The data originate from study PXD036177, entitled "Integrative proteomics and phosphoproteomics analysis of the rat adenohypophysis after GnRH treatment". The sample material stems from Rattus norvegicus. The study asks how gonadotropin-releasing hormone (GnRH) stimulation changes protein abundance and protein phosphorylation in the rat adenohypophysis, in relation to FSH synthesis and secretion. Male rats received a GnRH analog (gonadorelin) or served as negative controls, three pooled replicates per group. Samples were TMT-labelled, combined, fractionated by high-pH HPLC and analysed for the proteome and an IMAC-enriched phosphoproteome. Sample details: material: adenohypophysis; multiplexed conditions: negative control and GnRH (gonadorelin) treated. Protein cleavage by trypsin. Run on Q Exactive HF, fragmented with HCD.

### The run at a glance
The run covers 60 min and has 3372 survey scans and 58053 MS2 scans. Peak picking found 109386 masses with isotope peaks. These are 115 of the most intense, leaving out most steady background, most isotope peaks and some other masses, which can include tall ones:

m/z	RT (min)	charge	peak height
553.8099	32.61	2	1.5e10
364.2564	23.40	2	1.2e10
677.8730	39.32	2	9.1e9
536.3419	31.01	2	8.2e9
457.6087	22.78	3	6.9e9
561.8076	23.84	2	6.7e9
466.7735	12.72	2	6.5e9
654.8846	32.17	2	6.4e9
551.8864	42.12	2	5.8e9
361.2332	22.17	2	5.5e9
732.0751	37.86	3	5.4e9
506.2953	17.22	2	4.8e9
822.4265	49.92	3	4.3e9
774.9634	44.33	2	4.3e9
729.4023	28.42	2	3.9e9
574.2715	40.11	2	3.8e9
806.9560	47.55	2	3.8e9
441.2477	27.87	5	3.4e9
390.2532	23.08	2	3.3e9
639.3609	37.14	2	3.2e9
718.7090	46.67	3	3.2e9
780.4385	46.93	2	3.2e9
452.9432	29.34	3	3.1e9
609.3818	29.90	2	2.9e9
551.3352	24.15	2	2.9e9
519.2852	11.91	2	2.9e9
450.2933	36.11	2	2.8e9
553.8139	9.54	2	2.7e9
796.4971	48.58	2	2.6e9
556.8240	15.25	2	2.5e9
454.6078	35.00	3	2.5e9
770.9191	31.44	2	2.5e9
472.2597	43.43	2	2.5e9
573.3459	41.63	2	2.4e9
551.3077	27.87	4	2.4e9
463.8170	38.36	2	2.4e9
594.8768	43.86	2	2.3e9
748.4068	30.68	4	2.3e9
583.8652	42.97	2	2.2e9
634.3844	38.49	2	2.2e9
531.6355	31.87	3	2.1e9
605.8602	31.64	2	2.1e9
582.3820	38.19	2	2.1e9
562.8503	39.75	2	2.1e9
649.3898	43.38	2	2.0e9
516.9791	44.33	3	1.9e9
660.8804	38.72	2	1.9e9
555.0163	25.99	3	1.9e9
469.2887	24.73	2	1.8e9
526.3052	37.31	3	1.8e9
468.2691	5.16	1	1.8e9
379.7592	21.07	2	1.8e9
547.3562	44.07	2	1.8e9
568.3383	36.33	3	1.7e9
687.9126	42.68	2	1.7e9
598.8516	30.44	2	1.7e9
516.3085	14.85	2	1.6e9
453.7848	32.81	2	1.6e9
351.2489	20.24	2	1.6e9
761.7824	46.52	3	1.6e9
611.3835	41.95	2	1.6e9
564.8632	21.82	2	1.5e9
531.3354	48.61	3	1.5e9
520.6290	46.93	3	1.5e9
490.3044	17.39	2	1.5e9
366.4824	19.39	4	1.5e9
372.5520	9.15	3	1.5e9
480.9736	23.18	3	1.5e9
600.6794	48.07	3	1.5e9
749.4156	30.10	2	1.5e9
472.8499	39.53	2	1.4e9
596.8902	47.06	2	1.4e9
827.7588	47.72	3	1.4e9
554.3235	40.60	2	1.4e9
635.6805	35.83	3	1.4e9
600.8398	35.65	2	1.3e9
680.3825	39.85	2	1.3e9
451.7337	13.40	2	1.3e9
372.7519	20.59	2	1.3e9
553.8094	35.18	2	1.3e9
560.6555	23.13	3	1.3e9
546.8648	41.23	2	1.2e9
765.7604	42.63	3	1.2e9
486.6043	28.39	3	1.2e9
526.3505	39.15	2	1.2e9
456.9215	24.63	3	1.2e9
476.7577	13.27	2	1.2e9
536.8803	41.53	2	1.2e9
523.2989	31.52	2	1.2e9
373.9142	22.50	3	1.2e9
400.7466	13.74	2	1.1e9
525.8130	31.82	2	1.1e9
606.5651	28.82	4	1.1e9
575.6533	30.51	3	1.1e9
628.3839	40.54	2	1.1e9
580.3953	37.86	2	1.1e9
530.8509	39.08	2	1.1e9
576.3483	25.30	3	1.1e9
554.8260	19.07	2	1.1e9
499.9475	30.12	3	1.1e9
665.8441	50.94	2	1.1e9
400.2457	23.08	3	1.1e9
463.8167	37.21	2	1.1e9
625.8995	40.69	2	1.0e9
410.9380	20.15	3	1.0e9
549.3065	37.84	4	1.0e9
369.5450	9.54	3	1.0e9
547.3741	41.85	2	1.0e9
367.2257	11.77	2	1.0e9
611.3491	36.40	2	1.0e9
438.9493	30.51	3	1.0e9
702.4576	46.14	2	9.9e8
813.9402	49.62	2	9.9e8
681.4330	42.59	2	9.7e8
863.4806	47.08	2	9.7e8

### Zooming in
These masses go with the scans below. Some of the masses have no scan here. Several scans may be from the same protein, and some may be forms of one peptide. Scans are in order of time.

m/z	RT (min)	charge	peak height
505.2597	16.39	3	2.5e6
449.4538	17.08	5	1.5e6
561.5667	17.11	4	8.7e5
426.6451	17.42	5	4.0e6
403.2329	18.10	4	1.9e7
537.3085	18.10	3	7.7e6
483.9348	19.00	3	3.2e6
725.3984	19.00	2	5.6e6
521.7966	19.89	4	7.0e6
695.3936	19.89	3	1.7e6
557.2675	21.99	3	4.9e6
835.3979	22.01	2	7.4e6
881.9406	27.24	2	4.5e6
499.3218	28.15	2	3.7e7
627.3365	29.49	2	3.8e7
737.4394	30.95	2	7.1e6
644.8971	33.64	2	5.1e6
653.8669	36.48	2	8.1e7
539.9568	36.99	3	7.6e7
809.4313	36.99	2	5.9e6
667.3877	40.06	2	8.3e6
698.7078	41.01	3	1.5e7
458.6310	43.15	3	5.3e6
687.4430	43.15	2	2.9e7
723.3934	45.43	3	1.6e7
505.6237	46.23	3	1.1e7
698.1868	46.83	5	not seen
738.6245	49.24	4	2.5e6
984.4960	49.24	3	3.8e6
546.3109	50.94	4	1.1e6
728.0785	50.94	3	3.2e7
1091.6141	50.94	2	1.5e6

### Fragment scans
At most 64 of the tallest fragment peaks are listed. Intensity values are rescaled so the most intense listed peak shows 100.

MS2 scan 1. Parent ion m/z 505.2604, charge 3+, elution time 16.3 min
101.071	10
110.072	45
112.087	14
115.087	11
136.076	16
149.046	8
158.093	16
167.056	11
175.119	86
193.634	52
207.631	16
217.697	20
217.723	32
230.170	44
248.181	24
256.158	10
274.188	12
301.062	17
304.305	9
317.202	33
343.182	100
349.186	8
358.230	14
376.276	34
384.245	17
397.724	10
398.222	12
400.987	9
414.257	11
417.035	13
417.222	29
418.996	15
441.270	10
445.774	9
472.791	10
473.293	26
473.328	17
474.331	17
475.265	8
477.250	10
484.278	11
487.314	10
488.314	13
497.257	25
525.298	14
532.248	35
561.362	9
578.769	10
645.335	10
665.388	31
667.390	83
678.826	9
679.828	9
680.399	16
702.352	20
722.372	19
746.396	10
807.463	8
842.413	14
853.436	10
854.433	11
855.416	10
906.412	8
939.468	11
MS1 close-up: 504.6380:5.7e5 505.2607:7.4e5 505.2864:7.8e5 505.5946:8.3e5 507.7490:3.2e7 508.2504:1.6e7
Explained peaks: nothing assigned
Match: no peptide assigned

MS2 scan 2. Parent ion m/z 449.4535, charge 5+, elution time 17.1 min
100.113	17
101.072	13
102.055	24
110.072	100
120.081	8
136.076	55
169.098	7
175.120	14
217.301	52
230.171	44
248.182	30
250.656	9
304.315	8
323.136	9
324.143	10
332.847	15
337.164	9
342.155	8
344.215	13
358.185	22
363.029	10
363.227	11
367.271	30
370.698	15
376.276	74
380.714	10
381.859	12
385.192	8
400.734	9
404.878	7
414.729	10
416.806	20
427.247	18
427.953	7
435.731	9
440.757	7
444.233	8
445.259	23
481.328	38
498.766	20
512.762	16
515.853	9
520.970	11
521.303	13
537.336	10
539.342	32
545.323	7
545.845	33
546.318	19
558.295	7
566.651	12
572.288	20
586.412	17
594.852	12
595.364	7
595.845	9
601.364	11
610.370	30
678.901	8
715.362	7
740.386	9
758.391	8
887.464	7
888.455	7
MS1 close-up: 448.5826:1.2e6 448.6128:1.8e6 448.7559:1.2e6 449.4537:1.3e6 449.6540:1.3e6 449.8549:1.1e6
Explained peaks:
| m/z | ion |
|---|---|
| 376.276 | y1 |
| 367.271 | y2^2+ |
| 416.806 | y3^2+ |
| 481.328 | y4^2+ |
| 545.845 | y5^2+ |
| 610.370 | y6^2+ |
| 678.901 | y7^2+ |
| 520.970 | y9^3+ |
| 566.651 | y10^3+ |
| 344.215 | b1 |
| 445.259 | b2 |
| 740.386 | b5 |
| 370.698 | b5^2+ |
| 887.464 | b6 |
| 444.233 | b6^2+ |
| 512.762 | b7^2+ |
| 385.192 | b8^3+ |
| 537.336 | y5-NH3^2+ |
| 601.364 | y6-H2O^2+ |
| 427.247 | b2-H2O |
| 342.155 | int(HGF) |
| 102.055 | imm. E |
| 110.072 | imm. H |
| 120.081 | imm. F |
| 230.171 | cleaved tag |
| 521.303 | y9^3+ 13C |
Match: (tmt)-NTTHGFHEEEVK(tmt)K(tmt)
How sure: confident, 99%
Protein: Ethylmalonyl-CoA decarboxylase (Echdc1, Q6AYG5)

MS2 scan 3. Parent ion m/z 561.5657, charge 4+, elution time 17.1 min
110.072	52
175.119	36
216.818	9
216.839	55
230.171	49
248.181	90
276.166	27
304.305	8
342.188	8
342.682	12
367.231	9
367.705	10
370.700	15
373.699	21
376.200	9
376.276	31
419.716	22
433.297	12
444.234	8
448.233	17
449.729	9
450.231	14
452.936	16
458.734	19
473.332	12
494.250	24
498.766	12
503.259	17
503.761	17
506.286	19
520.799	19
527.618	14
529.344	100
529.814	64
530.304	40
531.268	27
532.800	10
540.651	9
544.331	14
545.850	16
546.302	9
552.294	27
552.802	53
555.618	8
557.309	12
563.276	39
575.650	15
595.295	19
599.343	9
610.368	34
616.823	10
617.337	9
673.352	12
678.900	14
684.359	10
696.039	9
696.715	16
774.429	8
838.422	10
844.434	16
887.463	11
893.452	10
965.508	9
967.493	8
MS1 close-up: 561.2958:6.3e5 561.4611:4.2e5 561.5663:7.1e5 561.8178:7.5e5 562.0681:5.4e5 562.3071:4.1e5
The same neutral mass as scan 2, in a different charge state and at about the same time. Shared peaks include that scan's b5^2+, b6, b6^2+, y1, y5^2+, y6^2+ and y7^2+.
Explained peaks:
| m/z | ion |
|---|---|
| 376.276 | y1 |
| 545.850 | y5^2+ |
| 610.368 | y6^2+ |
| 678.900 | y7^2+ |
| 452.936 | y7^3+ |
| 342.188 | b4^2+ |
| 370.700 | b5^2+ |
| 887.463 | b6 |
| 444.234 | b6^2+ |
| 503.761 | b7-H2O^2+ |
| 557.309 | prec-NH3^4+ |
| 110.072 | imm. H |
| 230.171 | cleaved tag |
Match: (tmt)-NTTHGFHEEEVK(tmt)K(tmt)
How sure: confident, 99%
Protein: Ethylmalonyl-CoA decarboxylase (Echdc1, Q6AYG5)

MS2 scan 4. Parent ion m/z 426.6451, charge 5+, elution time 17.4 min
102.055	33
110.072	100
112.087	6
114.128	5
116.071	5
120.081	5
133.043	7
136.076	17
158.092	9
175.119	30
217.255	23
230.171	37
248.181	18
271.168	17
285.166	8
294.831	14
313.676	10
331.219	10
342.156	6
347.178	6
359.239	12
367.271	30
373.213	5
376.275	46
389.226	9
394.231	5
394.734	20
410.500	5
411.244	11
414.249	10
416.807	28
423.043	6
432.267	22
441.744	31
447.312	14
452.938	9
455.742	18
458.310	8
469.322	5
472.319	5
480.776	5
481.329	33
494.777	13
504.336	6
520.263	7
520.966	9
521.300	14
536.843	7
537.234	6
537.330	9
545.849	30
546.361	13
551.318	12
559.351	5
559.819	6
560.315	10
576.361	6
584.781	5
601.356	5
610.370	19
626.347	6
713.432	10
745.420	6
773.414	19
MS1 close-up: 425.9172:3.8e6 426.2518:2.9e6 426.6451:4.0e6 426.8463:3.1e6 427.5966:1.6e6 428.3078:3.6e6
Relative to scan 2, the neutral mass is about 114.04 Da lighter. The peaks in common include scan 2's y1, y2^2+, y3^2+, y4^2+, y5^2+, y6^2+ and y9^3+. Shifted by that mass, divided by the ion's charge: that scan's b2 to 331.219 (b1 here), b5 to 626.347 (b4 here), b5^2+ to 313.676 (b4^2+ here), b6 to 773.414 (b5 here), b7^2+ to 455.742 (b6^2+ here).
Explained peaks:
| m/z | ion |
|---|---|
| 376.275 | y1 |
| 367.271 | y2^2+ |
| 416.807 | y3^2+ |
| 481.329 | y4^2+ |
| 545.849 | y5^2+ |
| 610.370 | y6^2+ |
| 452.938 | y7^3+ |
| 520.966 | y9^3+ |
| 331.219 | b1 |
| 432.267 | b2 |
| 285.166 | b3^2+ |
| 626.347 | b4 |
| 313.676 | b4^2+ |
| 773.414 | b5 |
| 455.742 | b6^2+ |
| 520.263 | b7^2+ |
| 347.178 | b7^3+ |
| 584.781 | b8^2+ |
| 472.319 | y4-H2O^2+ |
| 536.843 | y5-H2O^2+ |
| 537.330 | y5-NH3^2+ |
| 551.318 | b3-H2O |
| 745.420 | a5 |
| 423.043 | prec-H2O^5+ |
| 342.156 | int(HGF) |
| 102.055 | imm. E |
| 110.072 | imm. H |
| 120.081 | imm. F |
| 230.171 | cleaved tag |
| 521.300 | y9^3+ 13C |
Match: (tmt)-TTHGFHEEEVK(tmt)K(tmt)
How sure: confident, 99%
Protein: Ethylmalonyl-CoA decarboxylase (Echdc1, Q6AYG5)

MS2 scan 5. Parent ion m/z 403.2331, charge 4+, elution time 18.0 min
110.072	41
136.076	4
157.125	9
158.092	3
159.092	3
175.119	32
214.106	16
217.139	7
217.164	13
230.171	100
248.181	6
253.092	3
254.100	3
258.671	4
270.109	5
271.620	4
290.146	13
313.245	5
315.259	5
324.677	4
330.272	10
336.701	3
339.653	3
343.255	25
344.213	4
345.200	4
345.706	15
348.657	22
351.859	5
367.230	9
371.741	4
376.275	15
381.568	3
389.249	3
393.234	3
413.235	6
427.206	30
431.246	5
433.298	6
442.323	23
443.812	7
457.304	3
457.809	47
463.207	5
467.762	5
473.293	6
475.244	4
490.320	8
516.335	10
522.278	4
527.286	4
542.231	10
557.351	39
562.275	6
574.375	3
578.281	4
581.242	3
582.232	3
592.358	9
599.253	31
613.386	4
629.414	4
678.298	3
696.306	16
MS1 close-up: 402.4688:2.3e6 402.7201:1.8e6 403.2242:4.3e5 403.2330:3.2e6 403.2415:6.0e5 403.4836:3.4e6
Explained peaks:
| m/z | ion |
|---|---|
| 175.119 | y1 |
| 290.146 | y2 |
| 427.206 | y3 |
| 214.106 | y3^2+ |
| 542.231 | y4 |
| 271.620 | y4^2+ |
| 599.253 | y5 |
| 696.306 | y6 |
| 348.657 | y6^2+ |
| 527.286 | y7^2+ |
| 351.859 | y7^3+ |
| 343.255 | b1 |
| 442.323 | b2 |
| 557.351 | b3 |
| 457.809 | b4^2+ |
| 592.358 | b7^2+ |
| 158.092 | y1-NH3 |
| 581.242 | y5-H2O |
| 582.232 | y5-NH3 |
| 678.298 | y6-H2O |
| 339.653 | y6-H2O^2+ |
| 315.259 | a1 |
| 253.092 | int(DH) |
| 270.109 | int(PGD) |
| 473.293 | int(DK(tmt)) |
| 110.072 | imm. H |
| 230.171 | cleaved tag |
Match: (tmt)-IVDK(tmt)PGDHDR
How sure: confident, 99%
Protein: CCA tRNA nucleotidyltransferase 1, mitochondrial (Trnt1, Q4VBH2)

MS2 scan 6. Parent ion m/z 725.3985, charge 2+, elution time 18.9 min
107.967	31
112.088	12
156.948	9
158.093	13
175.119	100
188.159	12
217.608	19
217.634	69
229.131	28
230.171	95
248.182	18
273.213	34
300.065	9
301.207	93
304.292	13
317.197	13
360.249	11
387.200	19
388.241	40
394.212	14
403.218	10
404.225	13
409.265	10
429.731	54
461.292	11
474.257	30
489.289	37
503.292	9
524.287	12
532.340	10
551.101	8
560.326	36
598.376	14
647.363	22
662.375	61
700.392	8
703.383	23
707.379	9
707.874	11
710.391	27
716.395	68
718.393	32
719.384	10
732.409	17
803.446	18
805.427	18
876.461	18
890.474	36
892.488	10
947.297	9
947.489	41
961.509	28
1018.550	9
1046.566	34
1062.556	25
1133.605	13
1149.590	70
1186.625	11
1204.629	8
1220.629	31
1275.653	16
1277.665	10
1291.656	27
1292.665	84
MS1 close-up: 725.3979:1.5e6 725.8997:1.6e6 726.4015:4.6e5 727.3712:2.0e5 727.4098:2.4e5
Explained peaks:
| m/z | ion |
|---|---|
| 175.119 | y1 |
| 317.197 | y3 |
| 404.225 | y4 |
| 503.292 | y5 |
| 732.409 | y8 |
| 803.446 | y9 |
| 890.474 | y10 |
| 961.509 | y11 |
| 1062.556 | y12 |
| 1149.590 | y13 |
| 301.207 | b1 |
| 388.241 | b2 |
| 489.289 | b3 |
| 560.326 | b4 |
| 647.363 | b5 |
| 718.393 | b6 |
| 805.427 | b7 |
| 876.461 | b8 |
| 947.489 | b9 |
| 1046.566 | b10 |
| 1133.605 | b11 |
| 1204.629 | b12 |
| 1275.653 | b13 |
| 158.093 | y1-NH3 |
| 229.131 | y2-NH3 |
| 387.200 | y4-NH3 |
| 700.392 | b6-H2O |
| 1186.625 | b12-H2O |
| 273.213 | a1 |
| 360.249 | a2 |
| 461.292 | a3 |
| 716.395 | prec-H2O^2+ |
| 112.088 | imm. R-NH3 |
| 230.171 | cleaved tag |
Match: (tmt)-ASTASASAAVSAAR
How sure: confident, 99%
Protein: Serine/threonine-protein kinase MARK2 (Mark2, A0A8I5Y7M0)

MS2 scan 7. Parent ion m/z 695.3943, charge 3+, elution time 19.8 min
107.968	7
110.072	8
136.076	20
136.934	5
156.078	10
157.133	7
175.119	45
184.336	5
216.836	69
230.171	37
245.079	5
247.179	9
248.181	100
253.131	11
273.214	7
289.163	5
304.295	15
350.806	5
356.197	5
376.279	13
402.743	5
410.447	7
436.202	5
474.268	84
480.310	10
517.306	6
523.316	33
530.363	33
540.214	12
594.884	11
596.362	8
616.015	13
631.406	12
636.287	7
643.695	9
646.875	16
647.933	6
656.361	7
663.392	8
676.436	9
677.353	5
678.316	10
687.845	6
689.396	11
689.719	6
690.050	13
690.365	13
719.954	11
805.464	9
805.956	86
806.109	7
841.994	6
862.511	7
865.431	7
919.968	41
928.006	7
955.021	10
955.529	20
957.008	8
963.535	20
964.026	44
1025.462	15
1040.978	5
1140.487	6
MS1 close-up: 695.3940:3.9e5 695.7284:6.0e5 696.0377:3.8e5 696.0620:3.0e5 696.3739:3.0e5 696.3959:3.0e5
Explained peaks:
| m/z | ion |
|---|---|
| 175.119 | y1 |
| 474.268 | y4 |
| 1025.462 | y9 |
| 1140.487 | y10 |
| 530.363 | b3^2+ |
| 594.884 | b4^2+ |
| 805.956 | b8^2+ |
| 862.511 | b9^2+ |
| 955.529 | b11^2+ |
| 689.396 | prec-H2O^3+ |
| 689.719 | prec-NH3^3+ |
| 136.076 | imm. Y |
| 230.171 | cleaved tag |
| 690.050 | prec-NH3^3+ 13C |
Match: (tmt)-K(tmt)K(tmt)DEGSYDLGER
How sure: fairly confident, 95%
Protein: Syndecan-2 (Sdc2, P34900)

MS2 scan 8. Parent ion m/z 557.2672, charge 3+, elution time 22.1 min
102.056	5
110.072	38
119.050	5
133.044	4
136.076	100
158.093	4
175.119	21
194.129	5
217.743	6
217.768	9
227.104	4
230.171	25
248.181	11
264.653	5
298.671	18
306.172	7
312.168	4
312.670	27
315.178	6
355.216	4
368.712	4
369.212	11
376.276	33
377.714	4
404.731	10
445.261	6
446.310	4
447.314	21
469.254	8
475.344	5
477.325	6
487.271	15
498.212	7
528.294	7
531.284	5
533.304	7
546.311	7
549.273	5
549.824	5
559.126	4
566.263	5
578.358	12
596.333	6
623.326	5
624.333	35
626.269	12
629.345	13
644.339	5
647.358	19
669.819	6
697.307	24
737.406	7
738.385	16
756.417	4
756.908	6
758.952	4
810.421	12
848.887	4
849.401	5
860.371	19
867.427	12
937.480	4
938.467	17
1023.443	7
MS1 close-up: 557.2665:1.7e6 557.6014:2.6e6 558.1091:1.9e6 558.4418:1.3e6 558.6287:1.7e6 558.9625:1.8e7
Explained peaks:
| m/z | ion |
|---|---|
| 175.119 | y1 |
| 498.212 | y3 |
| 626.269 | y4 |
| 697.307 | y5 |
| 860.371 | y6 |
| 1023.443 | y7 |
| 445.261 | b2 |
| 546.311 | b3 |
| 647.358 | b4 |
| 810.421 | b5 |
| 158.093 | y1-NH3 |
| 528.294 | b3-H2O |
| 629.345 | b4-H2O |
| 133.044 | imm. C(cam) |
| 136.076 | imm. Y |
| 230.171 | cleaved tag |
Match: (tmt)-SQTTYYAQC(cam)YR
How sure: confident, 99%
Protein: Endophilin-B2 (Sh3glb2, Q5PPJ9)

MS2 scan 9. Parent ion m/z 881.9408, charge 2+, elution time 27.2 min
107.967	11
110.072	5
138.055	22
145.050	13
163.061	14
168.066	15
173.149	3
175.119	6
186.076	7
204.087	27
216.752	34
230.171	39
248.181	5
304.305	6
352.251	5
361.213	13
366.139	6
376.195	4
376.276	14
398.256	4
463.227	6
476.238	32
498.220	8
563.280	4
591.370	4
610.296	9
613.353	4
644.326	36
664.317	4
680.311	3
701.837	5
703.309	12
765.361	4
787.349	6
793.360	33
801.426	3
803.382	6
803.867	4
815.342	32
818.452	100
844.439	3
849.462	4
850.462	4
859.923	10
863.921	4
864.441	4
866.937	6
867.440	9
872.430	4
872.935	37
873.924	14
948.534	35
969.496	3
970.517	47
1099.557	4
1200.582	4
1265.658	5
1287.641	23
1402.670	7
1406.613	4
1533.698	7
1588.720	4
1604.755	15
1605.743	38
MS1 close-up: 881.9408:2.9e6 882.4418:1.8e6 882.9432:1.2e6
Explained peaks: nothing assigned
Match: no reliable match

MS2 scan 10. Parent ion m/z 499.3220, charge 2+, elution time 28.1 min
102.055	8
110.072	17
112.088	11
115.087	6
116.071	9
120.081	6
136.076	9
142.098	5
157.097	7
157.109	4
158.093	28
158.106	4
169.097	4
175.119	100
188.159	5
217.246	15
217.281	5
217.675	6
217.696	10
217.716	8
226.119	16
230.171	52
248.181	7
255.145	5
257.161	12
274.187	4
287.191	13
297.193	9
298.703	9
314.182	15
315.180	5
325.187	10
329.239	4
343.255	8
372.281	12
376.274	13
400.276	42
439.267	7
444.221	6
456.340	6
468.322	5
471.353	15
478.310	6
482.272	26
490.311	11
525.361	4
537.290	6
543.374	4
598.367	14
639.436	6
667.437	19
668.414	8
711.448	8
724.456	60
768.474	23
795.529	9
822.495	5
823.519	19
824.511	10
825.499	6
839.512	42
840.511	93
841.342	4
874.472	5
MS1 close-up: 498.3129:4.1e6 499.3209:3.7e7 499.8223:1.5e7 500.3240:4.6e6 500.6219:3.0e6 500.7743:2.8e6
Explained peaks:
| m/z | ion |
|---|---|
| 175.119 | y1 |
| 274.187 | y2 |
| 598.367 | y6 |
| 711.448 | y7 |
| 287.191 | b1 |
| 400.276 | b2 |
| 667.437 | b5 |
| 724.456 | b6 |
| 823.519 | b7 |
| 157.109 | y1-H2O |
| 158.093 | y1-NH3 |
| 257.161 | y2-NH3 |
| 314.182 | y3-NH3 |
| 482.272 | y5-NH3 |
| 372.281 | a2 |
| 471.353 | a3 |
| 639.436 | a5 |
| 795.529 | a7 |
| 490.311 | prec-H2O^2+ |
| 157.097 | int(GV) |
| 169.097 | int(PA) |
| 226.119 | int(PAG) |
| 325.187 | int(VPAG) |
| 112.088 | imm. R-NH3 |
| 230.171 | cleaved tag |
Match: (tmt)-GLVPAGVR
How sure: tentative, 55%
Protein: Mitochondrial dicarboxylate carrier (Slc25a10, O89035), if the peptide is right

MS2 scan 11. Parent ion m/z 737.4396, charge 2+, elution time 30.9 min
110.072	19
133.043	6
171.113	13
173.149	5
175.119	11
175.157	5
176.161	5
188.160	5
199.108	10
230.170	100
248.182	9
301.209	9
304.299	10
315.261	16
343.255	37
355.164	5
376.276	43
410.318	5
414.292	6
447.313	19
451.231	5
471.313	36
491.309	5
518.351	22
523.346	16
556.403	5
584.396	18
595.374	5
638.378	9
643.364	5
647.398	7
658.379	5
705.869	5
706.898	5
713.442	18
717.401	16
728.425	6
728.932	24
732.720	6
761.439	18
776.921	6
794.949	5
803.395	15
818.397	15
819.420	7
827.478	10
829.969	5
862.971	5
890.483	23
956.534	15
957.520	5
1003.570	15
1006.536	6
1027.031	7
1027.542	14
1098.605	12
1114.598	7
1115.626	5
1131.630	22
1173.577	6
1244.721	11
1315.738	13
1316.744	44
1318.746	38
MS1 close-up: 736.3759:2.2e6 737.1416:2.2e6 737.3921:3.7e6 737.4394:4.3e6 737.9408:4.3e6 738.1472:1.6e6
Explained peaks:
| m/z | ion |
|---|---|
| 376.276 | y1 |
| 447.313 | y2 |
| 518.351 | y3 |
| 647.398 | y4 |
| 761.439 | y5 |
| 890.483 | y6 |
| 1003.570 | y7 |
| 1131.630 | y8 |
| 343.255 | b1 |
| 471.313 | b2 |
| 584.396 | b3 |
| 713.442 | b4 |
| 827.478 | b5 |
| 956.534 | b6 |
| 1098.605 | b8 |
| 1114.598 | y8-NH3 |
| 315.261 | a1 |
| 556.403 | a3 |
| 728.425 | prec-H2O^2+ |
| 728.932 | prec-NH3^2+ |
| 230.170 | cleaved tag |
Match: (tmt)-LQIENEAAK(tmt)
How sure: confident, 99%
Protein: Kinesin heavy chain isoform 5C (Kif5c, P56536)

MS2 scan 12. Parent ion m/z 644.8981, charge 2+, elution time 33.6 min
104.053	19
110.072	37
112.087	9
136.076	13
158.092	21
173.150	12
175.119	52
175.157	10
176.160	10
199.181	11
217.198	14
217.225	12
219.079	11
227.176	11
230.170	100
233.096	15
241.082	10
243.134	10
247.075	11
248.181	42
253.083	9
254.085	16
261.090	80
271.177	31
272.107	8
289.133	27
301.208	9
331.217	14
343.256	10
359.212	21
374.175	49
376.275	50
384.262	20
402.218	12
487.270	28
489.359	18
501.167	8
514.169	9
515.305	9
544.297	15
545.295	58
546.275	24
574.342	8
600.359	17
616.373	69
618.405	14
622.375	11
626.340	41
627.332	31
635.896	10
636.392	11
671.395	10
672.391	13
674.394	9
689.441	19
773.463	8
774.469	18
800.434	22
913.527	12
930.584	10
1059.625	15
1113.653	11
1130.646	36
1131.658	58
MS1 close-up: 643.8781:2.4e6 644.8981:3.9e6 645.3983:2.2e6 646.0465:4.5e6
Explained peaks:
| m/z | ion |
|---|---|
| 376.275 | y1 |
| 489.359 | y2 |
| 618.405 | y3 |
| 689.441 | y4 |
| 930.584 | y6 |
| 359.212 | b1 |
| 487.270 | b2 |
| 600.359 | b3 |
| 671.395 | b4 |
| 800.434 | b5 |
| 913.527 | b6 |
| 331.217 | a1 |
| 635.896 | prec-H2O^2+ |
| 636.392 | prec-NH3^2+ |
| 230.170 | cleaved tag |
Match: (tmt)-EQIAELK(tmt)
How sure: leaning, 65%
Not ruled out: (tmt)-EQLAELK(tmt) [doubtful, 35%]
Leucine and isoleucine cannot be told apart here.
Protein: Probable ATP-dependent RNA helicase DDX46 (Ddx46, Q62780) (or a close relative)

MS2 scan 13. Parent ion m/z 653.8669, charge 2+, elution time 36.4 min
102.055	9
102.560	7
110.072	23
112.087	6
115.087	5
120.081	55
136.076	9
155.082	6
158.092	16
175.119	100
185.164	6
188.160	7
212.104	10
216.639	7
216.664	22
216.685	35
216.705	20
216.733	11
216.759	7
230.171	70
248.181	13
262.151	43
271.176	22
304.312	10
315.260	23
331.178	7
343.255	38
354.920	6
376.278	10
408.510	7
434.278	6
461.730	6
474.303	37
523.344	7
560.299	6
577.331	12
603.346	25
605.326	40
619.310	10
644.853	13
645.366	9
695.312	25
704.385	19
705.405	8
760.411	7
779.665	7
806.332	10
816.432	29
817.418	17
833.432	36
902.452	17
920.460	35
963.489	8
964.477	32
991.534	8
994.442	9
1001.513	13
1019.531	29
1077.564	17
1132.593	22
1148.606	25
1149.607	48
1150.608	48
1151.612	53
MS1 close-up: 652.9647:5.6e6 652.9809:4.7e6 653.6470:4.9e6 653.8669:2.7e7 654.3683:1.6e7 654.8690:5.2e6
Explained peaks:
| m/z | ion |
|---|---|
| 175.119 | y1 |
| 603.346 | y5 |
| 964.477 | y8 |
| 343.255 | b1 |
| 704.385 | b4 |
| 833.432 | b5 |
| 920.460 | b6 |
| 1019.531 | b7 |
| 158.092 | y1-NH3 |
| 271.176 | y2-NH3 |
| 902.452 | b6-H2O |
| 1001.513 | b7-H2O |
| 315.260 | a1 |
| 991.534 | a7 |
| 102.055 | imm. E |
| 112.087 | imm. R-NH3 |
| 230.171 | cleaved tag |
Match: (tmt)-LMTEESVIR
How sure: confident, 99%
Protein: Ethylmalonyl-CoA decarboxylase (Echdc1, Q6AYG5)

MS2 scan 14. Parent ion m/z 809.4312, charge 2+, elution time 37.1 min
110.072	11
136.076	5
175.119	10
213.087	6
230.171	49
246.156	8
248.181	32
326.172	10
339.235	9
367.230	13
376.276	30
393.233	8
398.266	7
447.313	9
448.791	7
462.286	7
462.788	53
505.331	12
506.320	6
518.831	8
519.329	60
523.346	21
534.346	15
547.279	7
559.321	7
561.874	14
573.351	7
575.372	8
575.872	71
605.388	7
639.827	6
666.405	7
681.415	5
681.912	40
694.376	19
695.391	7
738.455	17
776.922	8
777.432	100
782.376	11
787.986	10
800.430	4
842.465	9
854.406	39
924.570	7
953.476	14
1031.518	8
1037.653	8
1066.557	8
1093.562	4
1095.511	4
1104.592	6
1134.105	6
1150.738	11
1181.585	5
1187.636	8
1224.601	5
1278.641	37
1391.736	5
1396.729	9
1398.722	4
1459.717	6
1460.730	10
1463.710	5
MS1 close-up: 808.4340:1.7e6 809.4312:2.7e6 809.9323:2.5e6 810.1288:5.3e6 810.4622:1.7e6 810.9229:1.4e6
Explained peaks:
| m/z | ion |
|---|---|
| 376.276 | y1 |
| 523.346 | y2 |
| 695.391 | y4 |
| 842.465 | y5 |
| 1104.592 | y7 |
| 367.230 | b1 |
| 1095.511 | b7 |
| 505.331 | y2-H2O |
| 506.320 | y2-NH3 |
| 1187.636 | y8-CH4SO |
| 1031.518 | b7-CH4SO |
| 339.235 | a1 |
| 777.432 | prec-CH4SO^2+ |
| 800.430 | prec-H2O^2+ |
| 110.072 | imm. H |
| 136.076 | imm. Y |
| 230.171 | cleaved tag |
Match: (tmt)-HM(ox)YVFGDFK(tmt)
How sure: fairly confident, 90%
Protein: Endoplasmic reticulum resident protein 44 (Erp44, A6KJF6)
Apparently also in the isolation window: (tmt)-K(tmt)AHEILPDLVC(cam)C(cam)SAK(tmt) (3+), giving y2 447.313, y3 534.346, y4 694.376, y5 854.406, b4 924.570, y6 953.476, b5 1037.653, y7 1066.557, b6 1150.738, y8 1181.585, y9 1278.641

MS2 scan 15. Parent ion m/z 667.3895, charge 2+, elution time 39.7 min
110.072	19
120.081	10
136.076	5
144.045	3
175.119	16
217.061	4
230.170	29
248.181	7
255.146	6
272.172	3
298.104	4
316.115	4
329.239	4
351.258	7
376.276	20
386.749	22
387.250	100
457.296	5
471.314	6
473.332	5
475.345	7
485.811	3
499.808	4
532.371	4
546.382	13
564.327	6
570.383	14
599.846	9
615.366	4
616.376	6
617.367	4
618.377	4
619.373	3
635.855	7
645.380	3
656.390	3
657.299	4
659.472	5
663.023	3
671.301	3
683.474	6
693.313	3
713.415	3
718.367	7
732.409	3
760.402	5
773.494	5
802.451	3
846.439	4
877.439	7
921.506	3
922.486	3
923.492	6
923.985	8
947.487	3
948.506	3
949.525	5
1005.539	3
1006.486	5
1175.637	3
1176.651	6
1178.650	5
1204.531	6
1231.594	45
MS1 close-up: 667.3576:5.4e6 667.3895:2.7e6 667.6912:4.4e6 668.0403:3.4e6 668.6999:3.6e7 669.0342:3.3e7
Explained peaks:
| m/z | ion |
|---|---|
| 175.119 | y1 |
| 272.172 | y2 |
| 802.451 | b6 |
| 949.525 | b7 |
| 255.146 | y2-NH3 |
| 120.081 | imm. F |
| 230.170 | cleaved tag |
Match: (tmt)-GVSETVFLPR
How sure: leaning, 70%
Not ruled out: (tmt)-VGSETVFLPR [doubtful, 20%]
The order of two neighbouring residues is in doubt.
Protein: Histocompatibility 2, class II antigen E alpha (RT1-Da, Q6MG98), if the peptide is right

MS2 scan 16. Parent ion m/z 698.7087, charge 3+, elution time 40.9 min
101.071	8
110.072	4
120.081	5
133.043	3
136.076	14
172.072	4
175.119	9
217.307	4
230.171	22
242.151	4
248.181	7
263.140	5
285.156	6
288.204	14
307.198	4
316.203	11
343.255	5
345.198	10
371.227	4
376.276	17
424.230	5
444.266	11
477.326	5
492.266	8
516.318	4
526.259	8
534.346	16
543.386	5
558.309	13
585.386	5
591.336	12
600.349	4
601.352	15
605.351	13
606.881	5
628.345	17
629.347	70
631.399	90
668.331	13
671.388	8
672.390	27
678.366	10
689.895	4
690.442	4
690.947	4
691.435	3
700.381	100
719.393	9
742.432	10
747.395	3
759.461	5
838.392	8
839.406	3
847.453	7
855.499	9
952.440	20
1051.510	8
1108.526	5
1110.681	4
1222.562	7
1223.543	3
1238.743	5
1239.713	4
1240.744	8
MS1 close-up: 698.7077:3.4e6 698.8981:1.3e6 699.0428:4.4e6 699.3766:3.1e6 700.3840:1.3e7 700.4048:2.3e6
Explained peaks:
| m/z | ion |
|---|---|
| 376.276 | y1 |
| 477.326 | y2 |
| 534.346 | y3 |
| 631.399 | y4 |
| 316.203 | y4^2+ |
| 759.461 | y5 |
| 345.198 | b1 |
| 444.266 | b2 |
| 591.336 | b3 |
| 678.366 | b4 |
| 838.392 | b5 |
| 952.440 | b6 |
| 1051.510 | b7 |
| 1108.526 | b8 |
| 307.198 | y4-H2O^2+ |
| 742.432 | y5-NH3 |
| 371.227 | y5-H2O^2+ |
| 285.156 | int(GNL) |
| 101.071 | imm. Q |
| 120.081 | imm. F |
| 133.043 | imm. C(cam) |
| 230.171 | cleaved tag |
Match: (tmt)-DVFSC(cam)NVGNLQPGTK(tmt)
How sure: confident, 99%
Protein: von Willebrand factor A domain-containing protein 5A (Vwa5a, Q75WE7)

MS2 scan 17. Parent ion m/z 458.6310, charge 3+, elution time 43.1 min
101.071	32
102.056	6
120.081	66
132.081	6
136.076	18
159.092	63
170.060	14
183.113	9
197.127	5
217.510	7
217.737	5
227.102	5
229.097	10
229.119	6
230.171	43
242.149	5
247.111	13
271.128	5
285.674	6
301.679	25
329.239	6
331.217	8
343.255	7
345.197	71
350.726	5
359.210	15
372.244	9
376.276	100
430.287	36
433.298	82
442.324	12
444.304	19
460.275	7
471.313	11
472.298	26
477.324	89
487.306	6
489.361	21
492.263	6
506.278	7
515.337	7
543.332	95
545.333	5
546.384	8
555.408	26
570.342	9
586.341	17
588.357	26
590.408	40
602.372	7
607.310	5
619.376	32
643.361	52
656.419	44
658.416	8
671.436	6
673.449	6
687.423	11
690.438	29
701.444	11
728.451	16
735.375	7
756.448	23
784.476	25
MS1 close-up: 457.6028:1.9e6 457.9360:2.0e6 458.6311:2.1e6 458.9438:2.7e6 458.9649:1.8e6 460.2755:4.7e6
Explained peaks:
| m/z | ion |
|---|---|
| 376.276 | y1 |
| 477.324 | y2 |
| 590.408 | y3 |
| 359.210 | b1 |
| 472.298 | b2 |
| 543.332 | b3 |
| 656.419 | b4 |
| 784.476 | b5 |
| 701.444 | y4-NH3 |
| 350.726 | y4-H2O^2+ |
| 331.217 | a1 |
| 444.304 | a2 |
| 515.337 | a3 |
| 101.071 | imm. Q |
| 102.056 | imm. E |
| 230.171 | cleaved tag |
Match: (tmt)-ELALQITK(tmt)
How sure: confident, 99%
Protein: Probable ATP-dependent RNA helicase DDX46 (Ddx46, Q62780)

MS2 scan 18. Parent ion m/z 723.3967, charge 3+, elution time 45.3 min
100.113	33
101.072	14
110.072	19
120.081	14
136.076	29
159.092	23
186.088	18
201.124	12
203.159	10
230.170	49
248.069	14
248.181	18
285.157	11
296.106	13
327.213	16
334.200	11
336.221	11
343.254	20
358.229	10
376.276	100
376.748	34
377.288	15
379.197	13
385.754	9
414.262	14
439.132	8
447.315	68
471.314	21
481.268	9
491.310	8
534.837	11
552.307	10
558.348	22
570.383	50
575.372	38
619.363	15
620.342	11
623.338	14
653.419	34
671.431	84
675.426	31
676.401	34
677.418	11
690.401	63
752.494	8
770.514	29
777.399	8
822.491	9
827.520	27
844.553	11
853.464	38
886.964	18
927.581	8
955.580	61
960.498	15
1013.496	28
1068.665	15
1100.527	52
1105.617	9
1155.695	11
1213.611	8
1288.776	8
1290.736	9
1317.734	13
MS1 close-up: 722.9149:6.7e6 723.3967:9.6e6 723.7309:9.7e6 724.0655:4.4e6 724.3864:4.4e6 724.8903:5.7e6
Explained peaks:
| m/z | ion |
|---|---|
| 376.276 | y1 |
| 447.315 | y2 |
| 575.372 | y3 |
| 690.401 | y4 |
| 853.464 | y5 |
| 1013.496 | y6 |
| 1100.527 | y7 |
| 1213.611 | y8 |
| 358.229 | b2 |
| 471.314 | b3 |
| 570.383 | b4 |
| 671.431 | b5 |
| 827.520 | b7 |
| 955.580 | b8 |
| 1068.665 | b9 |
| 1155.695 | b10 |
| 558.348 | y3-NH3 |
| 653.419 | b5-H2O |
| 752.494 | b6-H2O |
| 927.581 | a8 |
| 186.088 | int(GQ) |
| 201.124 | int(VT) |
| 248.069 | int(SC(cam)) |
| 285.157 | int(VGQ) |
| 439.132 | int(C(cam)YD) |
| 101.072 | imm. Q |
| 136.076 | imm. Y |
| 230.170 | cleaved tag |
Match: (tmt)-GALVTVGQLSC(cam)YDQAK(tmt)
How sure: confident, 99%
Protein: Mitochondrial dicarboxylate carrier (Slc25a10, O89035)

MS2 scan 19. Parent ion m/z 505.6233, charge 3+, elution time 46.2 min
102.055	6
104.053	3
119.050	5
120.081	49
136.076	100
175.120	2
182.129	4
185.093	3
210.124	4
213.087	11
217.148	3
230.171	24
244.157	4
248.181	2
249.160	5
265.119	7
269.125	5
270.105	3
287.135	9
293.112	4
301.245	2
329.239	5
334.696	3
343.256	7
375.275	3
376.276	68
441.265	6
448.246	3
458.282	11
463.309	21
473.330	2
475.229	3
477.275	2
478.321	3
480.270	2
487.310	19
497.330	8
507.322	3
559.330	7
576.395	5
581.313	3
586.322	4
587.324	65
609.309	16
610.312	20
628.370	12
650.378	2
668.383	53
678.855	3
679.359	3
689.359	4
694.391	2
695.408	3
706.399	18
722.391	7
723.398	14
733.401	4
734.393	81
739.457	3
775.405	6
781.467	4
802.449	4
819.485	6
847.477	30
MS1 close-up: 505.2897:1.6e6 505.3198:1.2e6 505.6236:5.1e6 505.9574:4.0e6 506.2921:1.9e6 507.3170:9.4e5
Explained peaks:
| m/z | ion |
|---|---|
| 376.276 | y1 |
| 668.383 | y3 |
| 334.696 | y3^2+ |
| 781.467 | y4 |
| 329.239 | b1 |
| 458.282 | b2 |
| 587.324 | b3 |
| 734.393 | b4 |
| 847.477 | b5 |
| 487.310 | y2-H2O |
| 244.157 | y2-H2O^2+ |
| 650.378 | y3-H2O |
| 301.245 | a1 |
| 559.330 | a3 |
| 706.399 | a4 |
| 819.485 | a5 |
| 265.119 | int(YE-CO) |
| 293.112 | int(YE) |
| 102.055 | imm. E |
| 120.081 | imm. F |
| 136.076 | imm. Y |
| 230.171 | cleaved tag |
Match: (tmt)-VEEFLYEK(tmt)
How sure: confident, 99%
Protein: Endophilin-B2 (Sh3glb2, Q5PPJ9)

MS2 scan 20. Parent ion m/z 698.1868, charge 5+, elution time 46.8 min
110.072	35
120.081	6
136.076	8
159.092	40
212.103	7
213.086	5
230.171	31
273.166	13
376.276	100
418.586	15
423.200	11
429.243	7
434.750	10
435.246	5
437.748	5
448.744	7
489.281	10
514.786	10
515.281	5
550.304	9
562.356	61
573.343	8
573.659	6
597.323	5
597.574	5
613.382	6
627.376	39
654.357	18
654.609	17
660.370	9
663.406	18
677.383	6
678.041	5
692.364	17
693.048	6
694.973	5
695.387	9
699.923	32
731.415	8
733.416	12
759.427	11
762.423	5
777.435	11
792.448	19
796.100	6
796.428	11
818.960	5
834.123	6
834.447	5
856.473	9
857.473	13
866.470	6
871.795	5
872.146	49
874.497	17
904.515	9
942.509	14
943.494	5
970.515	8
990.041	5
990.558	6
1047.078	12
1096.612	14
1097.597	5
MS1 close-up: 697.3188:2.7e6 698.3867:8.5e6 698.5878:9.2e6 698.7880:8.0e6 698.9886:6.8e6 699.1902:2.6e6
Explained peaks: nothing assigned
Match: not identified

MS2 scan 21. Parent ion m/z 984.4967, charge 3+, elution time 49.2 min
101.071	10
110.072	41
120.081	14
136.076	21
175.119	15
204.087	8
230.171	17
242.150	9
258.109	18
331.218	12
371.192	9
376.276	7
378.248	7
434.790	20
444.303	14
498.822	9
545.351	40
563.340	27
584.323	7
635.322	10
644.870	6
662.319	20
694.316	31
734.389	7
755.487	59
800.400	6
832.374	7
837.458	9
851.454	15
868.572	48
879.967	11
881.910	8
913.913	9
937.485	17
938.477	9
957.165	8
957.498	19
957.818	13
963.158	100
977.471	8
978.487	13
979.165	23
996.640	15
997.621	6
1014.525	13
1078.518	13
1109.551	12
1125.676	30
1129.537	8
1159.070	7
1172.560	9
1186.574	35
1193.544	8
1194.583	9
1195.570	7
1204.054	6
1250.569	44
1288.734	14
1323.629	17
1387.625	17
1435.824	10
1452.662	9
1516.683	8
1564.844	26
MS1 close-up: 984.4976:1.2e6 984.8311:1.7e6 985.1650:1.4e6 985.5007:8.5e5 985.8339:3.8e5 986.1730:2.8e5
Explained peaks:
| m/z | ion |
|---|---|
| 175.119 | y1 |
| 635.322 | y5 |
| 734.389 | y6 |
| 977.471 | y8 |
| 1078.518 | y9 |
| 1193.544 | y10 |
| 1250.569 | y11 |
| 1387.625 | y12 |
| 694.316 | y12^2+ |
| 1516.683 | y13 |
| 832.374 | y14^2+ |
| 913.913 | y15^2+ |
| 1204.054 | y20^2+ |
| 331.218 | b1 |
| 444.303 | b2 |
| 545.351 | b3 |
| 755.487 | b5 |
| 868.572 | b6 |
| 996.640 | b7 |
| 1125.676 | b8 |
| 1288.734 | b9 |
| 1435.824 | b10 |
| 1564.844 | b11 |
| 851.454 | b12^2+ |
| 879.967 | b13^2+ |
| 937.485 | b14^2+ |
| 1109.551 | b17^2+ |
| 1159.070 | b18^2+ |
| 1194.583 | b19^2+ |
| 1014.525 | y9-CH4SO |
| 1186.574 | y11-CH4SO |
| 662.319 | y12-CH4SO^2+ |
| 881.910 | y15-CH4SO^2+ |
| 1195.570 | y20-NH3^2+ |
| 1323.629 | b21-H2O^2+ |
| 963.158 | prec-CH4SO^3+ |
| 978.487 | prec-H2O^3+ |
| 242.150 | int(IQ) |
| 258.109 | int(QE) |
| 371.192 | int(IQE) |
| 101.071 | imm. Q |
| 110.072 | imm. H |
| 120.081 | imm. F |
| 136.076 | imm. Y |
| 230.171 | cleaved tag |
Match: (tmt)-TLTPIIQEYFEHGDTNEVAEM(ox)LR
How sure: confident, 99%
Protein: Programmed cell death protein 4 (Pdcd4, Q9JID1)

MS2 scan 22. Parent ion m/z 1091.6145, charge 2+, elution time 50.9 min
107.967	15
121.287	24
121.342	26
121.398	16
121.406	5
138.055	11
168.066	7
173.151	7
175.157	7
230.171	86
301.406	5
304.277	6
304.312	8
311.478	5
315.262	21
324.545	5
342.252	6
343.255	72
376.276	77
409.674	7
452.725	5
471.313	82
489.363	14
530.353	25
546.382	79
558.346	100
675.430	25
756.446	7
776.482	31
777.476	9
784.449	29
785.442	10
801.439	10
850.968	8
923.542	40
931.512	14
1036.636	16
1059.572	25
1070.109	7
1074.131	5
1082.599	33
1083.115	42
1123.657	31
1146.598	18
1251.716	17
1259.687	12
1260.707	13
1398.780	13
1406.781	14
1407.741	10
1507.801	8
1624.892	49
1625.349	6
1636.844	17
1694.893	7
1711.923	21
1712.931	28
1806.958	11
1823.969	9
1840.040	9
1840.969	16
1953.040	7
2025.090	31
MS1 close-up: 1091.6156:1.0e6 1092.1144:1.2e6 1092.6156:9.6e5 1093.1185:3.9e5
Explained peaks:
| m/z | ion |
|---|---|
| 376.276 | y1 |
| 489.363 | y2 |
| 546.382 | y3 |
| 675.430 | y4 |
| 776.482 | y5 |
| 923.542 | y6 |
| 1036.636 | y7 |
| 1123.657 | y8 |
| 1251.716 | y9 |
| 1398.780 | y10 |
| 1624.892 | y12 |
| 1711.923 | y13 |
| 343.255 | b1 |
| 471.313 | b2 |
| 558.346 | b3 |
| 784.449 | b5 |
| 931.512 | b6 |
| 1059.572 | b7 |
| 1146.598 | b8 |
| 1259.687 | b9 |
| 1507.801 | b11 |
| 1636.844 | b12 |
| 1806.958 | b14 |
| 1694.893 | y13-NH3 |
| 315.262 | a1 |
| 530.353 | a3 |
| 756.446 | a5 |
| 1082.599 | prec-H2O^2+ |
| 230.171 | cleaved tag |
| 1712.931 | y13 13C |
Match: (tmt)-LQSPEFQSLFTEGLK(tmt)
How sure: confident, 99%
Protein: CCA tRNA nucleotidyltransferase 1, mitochondrial (Trnt1, Q4VBH2)

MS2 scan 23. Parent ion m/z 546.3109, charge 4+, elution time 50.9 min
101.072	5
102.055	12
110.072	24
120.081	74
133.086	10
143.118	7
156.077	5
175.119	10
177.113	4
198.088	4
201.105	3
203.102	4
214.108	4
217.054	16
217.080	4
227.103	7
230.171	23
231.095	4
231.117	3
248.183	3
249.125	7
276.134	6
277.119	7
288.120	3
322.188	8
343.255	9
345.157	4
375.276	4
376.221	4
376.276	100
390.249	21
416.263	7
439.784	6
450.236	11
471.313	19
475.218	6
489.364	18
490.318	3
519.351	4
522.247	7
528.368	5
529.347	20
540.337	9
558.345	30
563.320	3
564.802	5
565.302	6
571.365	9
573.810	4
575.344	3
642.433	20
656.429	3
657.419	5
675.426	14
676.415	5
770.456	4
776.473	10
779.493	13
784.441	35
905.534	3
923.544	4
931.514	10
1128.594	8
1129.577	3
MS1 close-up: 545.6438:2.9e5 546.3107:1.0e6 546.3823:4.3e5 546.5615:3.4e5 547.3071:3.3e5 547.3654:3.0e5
The same neutral mass as scan 22, in a different charge state and at about the same time. Shared peaks include that scan's b3, b5, b6, y1, y2, y4, y5 and y6.
Explained peaks:
| m/z | ion |
|---|---|
| 376.276 | y1 |
| 489.364 | y2 |
| 675.426 | y4 |
| 776.473 | y5 |
| 923.544 | y6 |
| 343.255 | b1 |
| 471.313 | b2 |
| 558.345 | b3 |
| 784.441 | b5 |
| 931.514 | b6 |
| 528.368 | y3-H2O |
| 657.419 | y4-H2O |
| 905.534 | y6-H2O |
| 540.337 | b3-H2O |
| 1128.594 | b8-H2O |
| 1129.577 | b8-NH3 |
| 227.103 | int(PE) |
| 249.125 | int(FT) |
| 276.134 | int(FQ) |
| 277.119 | int(EF) |
| 288.120 | int(TEG) |
| 101.072 | imm. Q |
| 102.055 | imm. E |
| 120.081 | imm. F |
| 230.171 | cleaved tag |
Match: (tmt)-LQSPEFQSLFTEGLK(tmt)
How sure: confident, 99%
Protein: CCA tRNA nucleotidyltransferase 1, mitochondrial (Trnt1, Q4VBH2)

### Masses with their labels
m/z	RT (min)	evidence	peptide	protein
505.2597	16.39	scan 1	unknown	-
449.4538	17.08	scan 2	(tmt)-NTTHGFHEEEVK(tmt)K(tmt)	Echdc1
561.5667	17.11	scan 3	(tmt)-NTTHGFHEEEVK(tmt)K(tmt)	Echdc1
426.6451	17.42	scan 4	(tmt)-TTHGFHEEEVK(tmt)K(tmt)	Echdc1
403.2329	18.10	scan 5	(tmt)-IVDK(tmt)PGDHDR	Trnt1
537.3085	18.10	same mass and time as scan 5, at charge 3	(tmt)-IVDK(tmt)PGDHDR	Trnt1
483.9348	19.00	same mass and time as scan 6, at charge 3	(tmt)-ASTASASAAVSAAR	Mark2
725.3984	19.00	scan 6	(tmt)-ASTASASAAVSAAR	Mark2
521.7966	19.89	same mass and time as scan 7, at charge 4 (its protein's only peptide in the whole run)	(tmt)-K(tmt)K(tmt)DEGSYDLGER	Sdc2 (rests on one peptide)
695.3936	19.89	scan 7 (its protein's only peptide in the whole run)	(tmt)-K(tmt)K(tmt)DEGSYDLGER	Sdc2 (rests on one peptide)
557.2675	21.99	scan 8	(tmt)-SQTTYYAQC(cam)YR	Sh3glb2
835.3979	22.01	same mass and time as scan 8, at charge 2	(tmt)-SQTTYYAQC(cam)YR	Sh3glb2
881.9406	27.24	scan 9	unknown	-
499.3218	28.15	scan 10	(tmt)-GLVPAGVR (uncertain)	Slc25a10, if the peptide is right
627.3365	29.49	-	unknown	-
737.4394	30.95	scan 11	(tmt)-LQIENEAAK(tmt)	Kif5c
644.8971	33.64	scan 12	(tmt)-EQIAELK(tmt) (I or L uncertain)	Ddx46 (or a close relative)
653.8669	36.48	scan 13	(tmt)-LMTEESVIR	Echdc1
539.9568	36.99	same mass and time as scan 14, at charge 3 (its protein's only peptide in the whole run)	(tmt)-HM(ox)YVFGDFK(tmt)	Erp44 (rests on one peptide)
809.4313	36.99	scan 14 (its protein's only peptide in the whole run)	(tmt)-HM(ox)YVFGDFK(tmt)	Erp44 (rests on one peptide)
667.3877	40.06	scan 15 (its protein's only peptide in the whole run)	(tmt)-GVSETVFLPR (uncertain)	RT1-Da, if the peptide is right (rests on one peptide)
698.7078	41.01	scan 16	(tmt)-DVFSC(cam)NVGNLQPGTK(tmt)	Vwa5a
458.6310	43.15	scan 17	(tmt)-ELALQITK(tmt)	Ddx46
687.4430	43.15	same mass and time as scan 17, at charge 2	(tmt)-ELALQITK(tmt)	Ddx46
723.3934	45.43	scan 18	(tmt)-GALVTVGQLSC(cam)YDQAK(tmt)	Slc25a10
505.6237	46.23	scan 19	(tmt)-VEEFLYEK(tmt)	Sh3glb2
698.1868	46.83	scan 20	unknown	-
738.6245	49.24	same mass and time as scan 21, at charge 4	(tmt)-TLTPIIQEYFEHGDTNEVAEM(ox)LR	Pdcd4
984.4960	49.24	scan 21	(tmt)-TLTPIIQEYFEHGDTNEVAEM(ox)LR	Pdcd4
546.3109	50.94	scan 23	(tmt)-LQSPEFQSLFTEGLK(tmt)	Trnt1
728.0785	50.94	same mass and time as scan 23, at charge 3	(tmt)-LQSPEFQSLFTEGLK(tmt)	Trnt1
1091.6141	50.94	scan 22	(tmt)-LQSPEFQSLFTEGLK(tmt)	Trnt1

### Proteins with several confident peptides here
- Scans 2, 3, 4 and 13: 3 peptides of Ethylmalonyl-CoA decarboxylase (Echdc1, Q6AYG5). These scans cover residues 25-37 and 165-173 of its 299 residues.
- Scans 5, 22 and 23: 2 peptides of CCA tRNA nucleotidyltransferase 1, mitochondrial (Trnt1, Q4VBH2). These scans cover residues 32-46 and 208-217 of its 434 residues.
- Scans 8 and 19: 2 peptides of Endophilin-B2 (Sh3glb2, Q5PPJ9). These scans cover residues 72-79 and 263-273 of its 404 residues.
- Scans 12 and 17: 2 peptides of Probable ATP-dependent RNA helicase DDX46 (Ddx46, Q62780). These scans cover residues 456-463 and 487-493 of its 1032 residues. 1 of the peptides could also come from a close relative.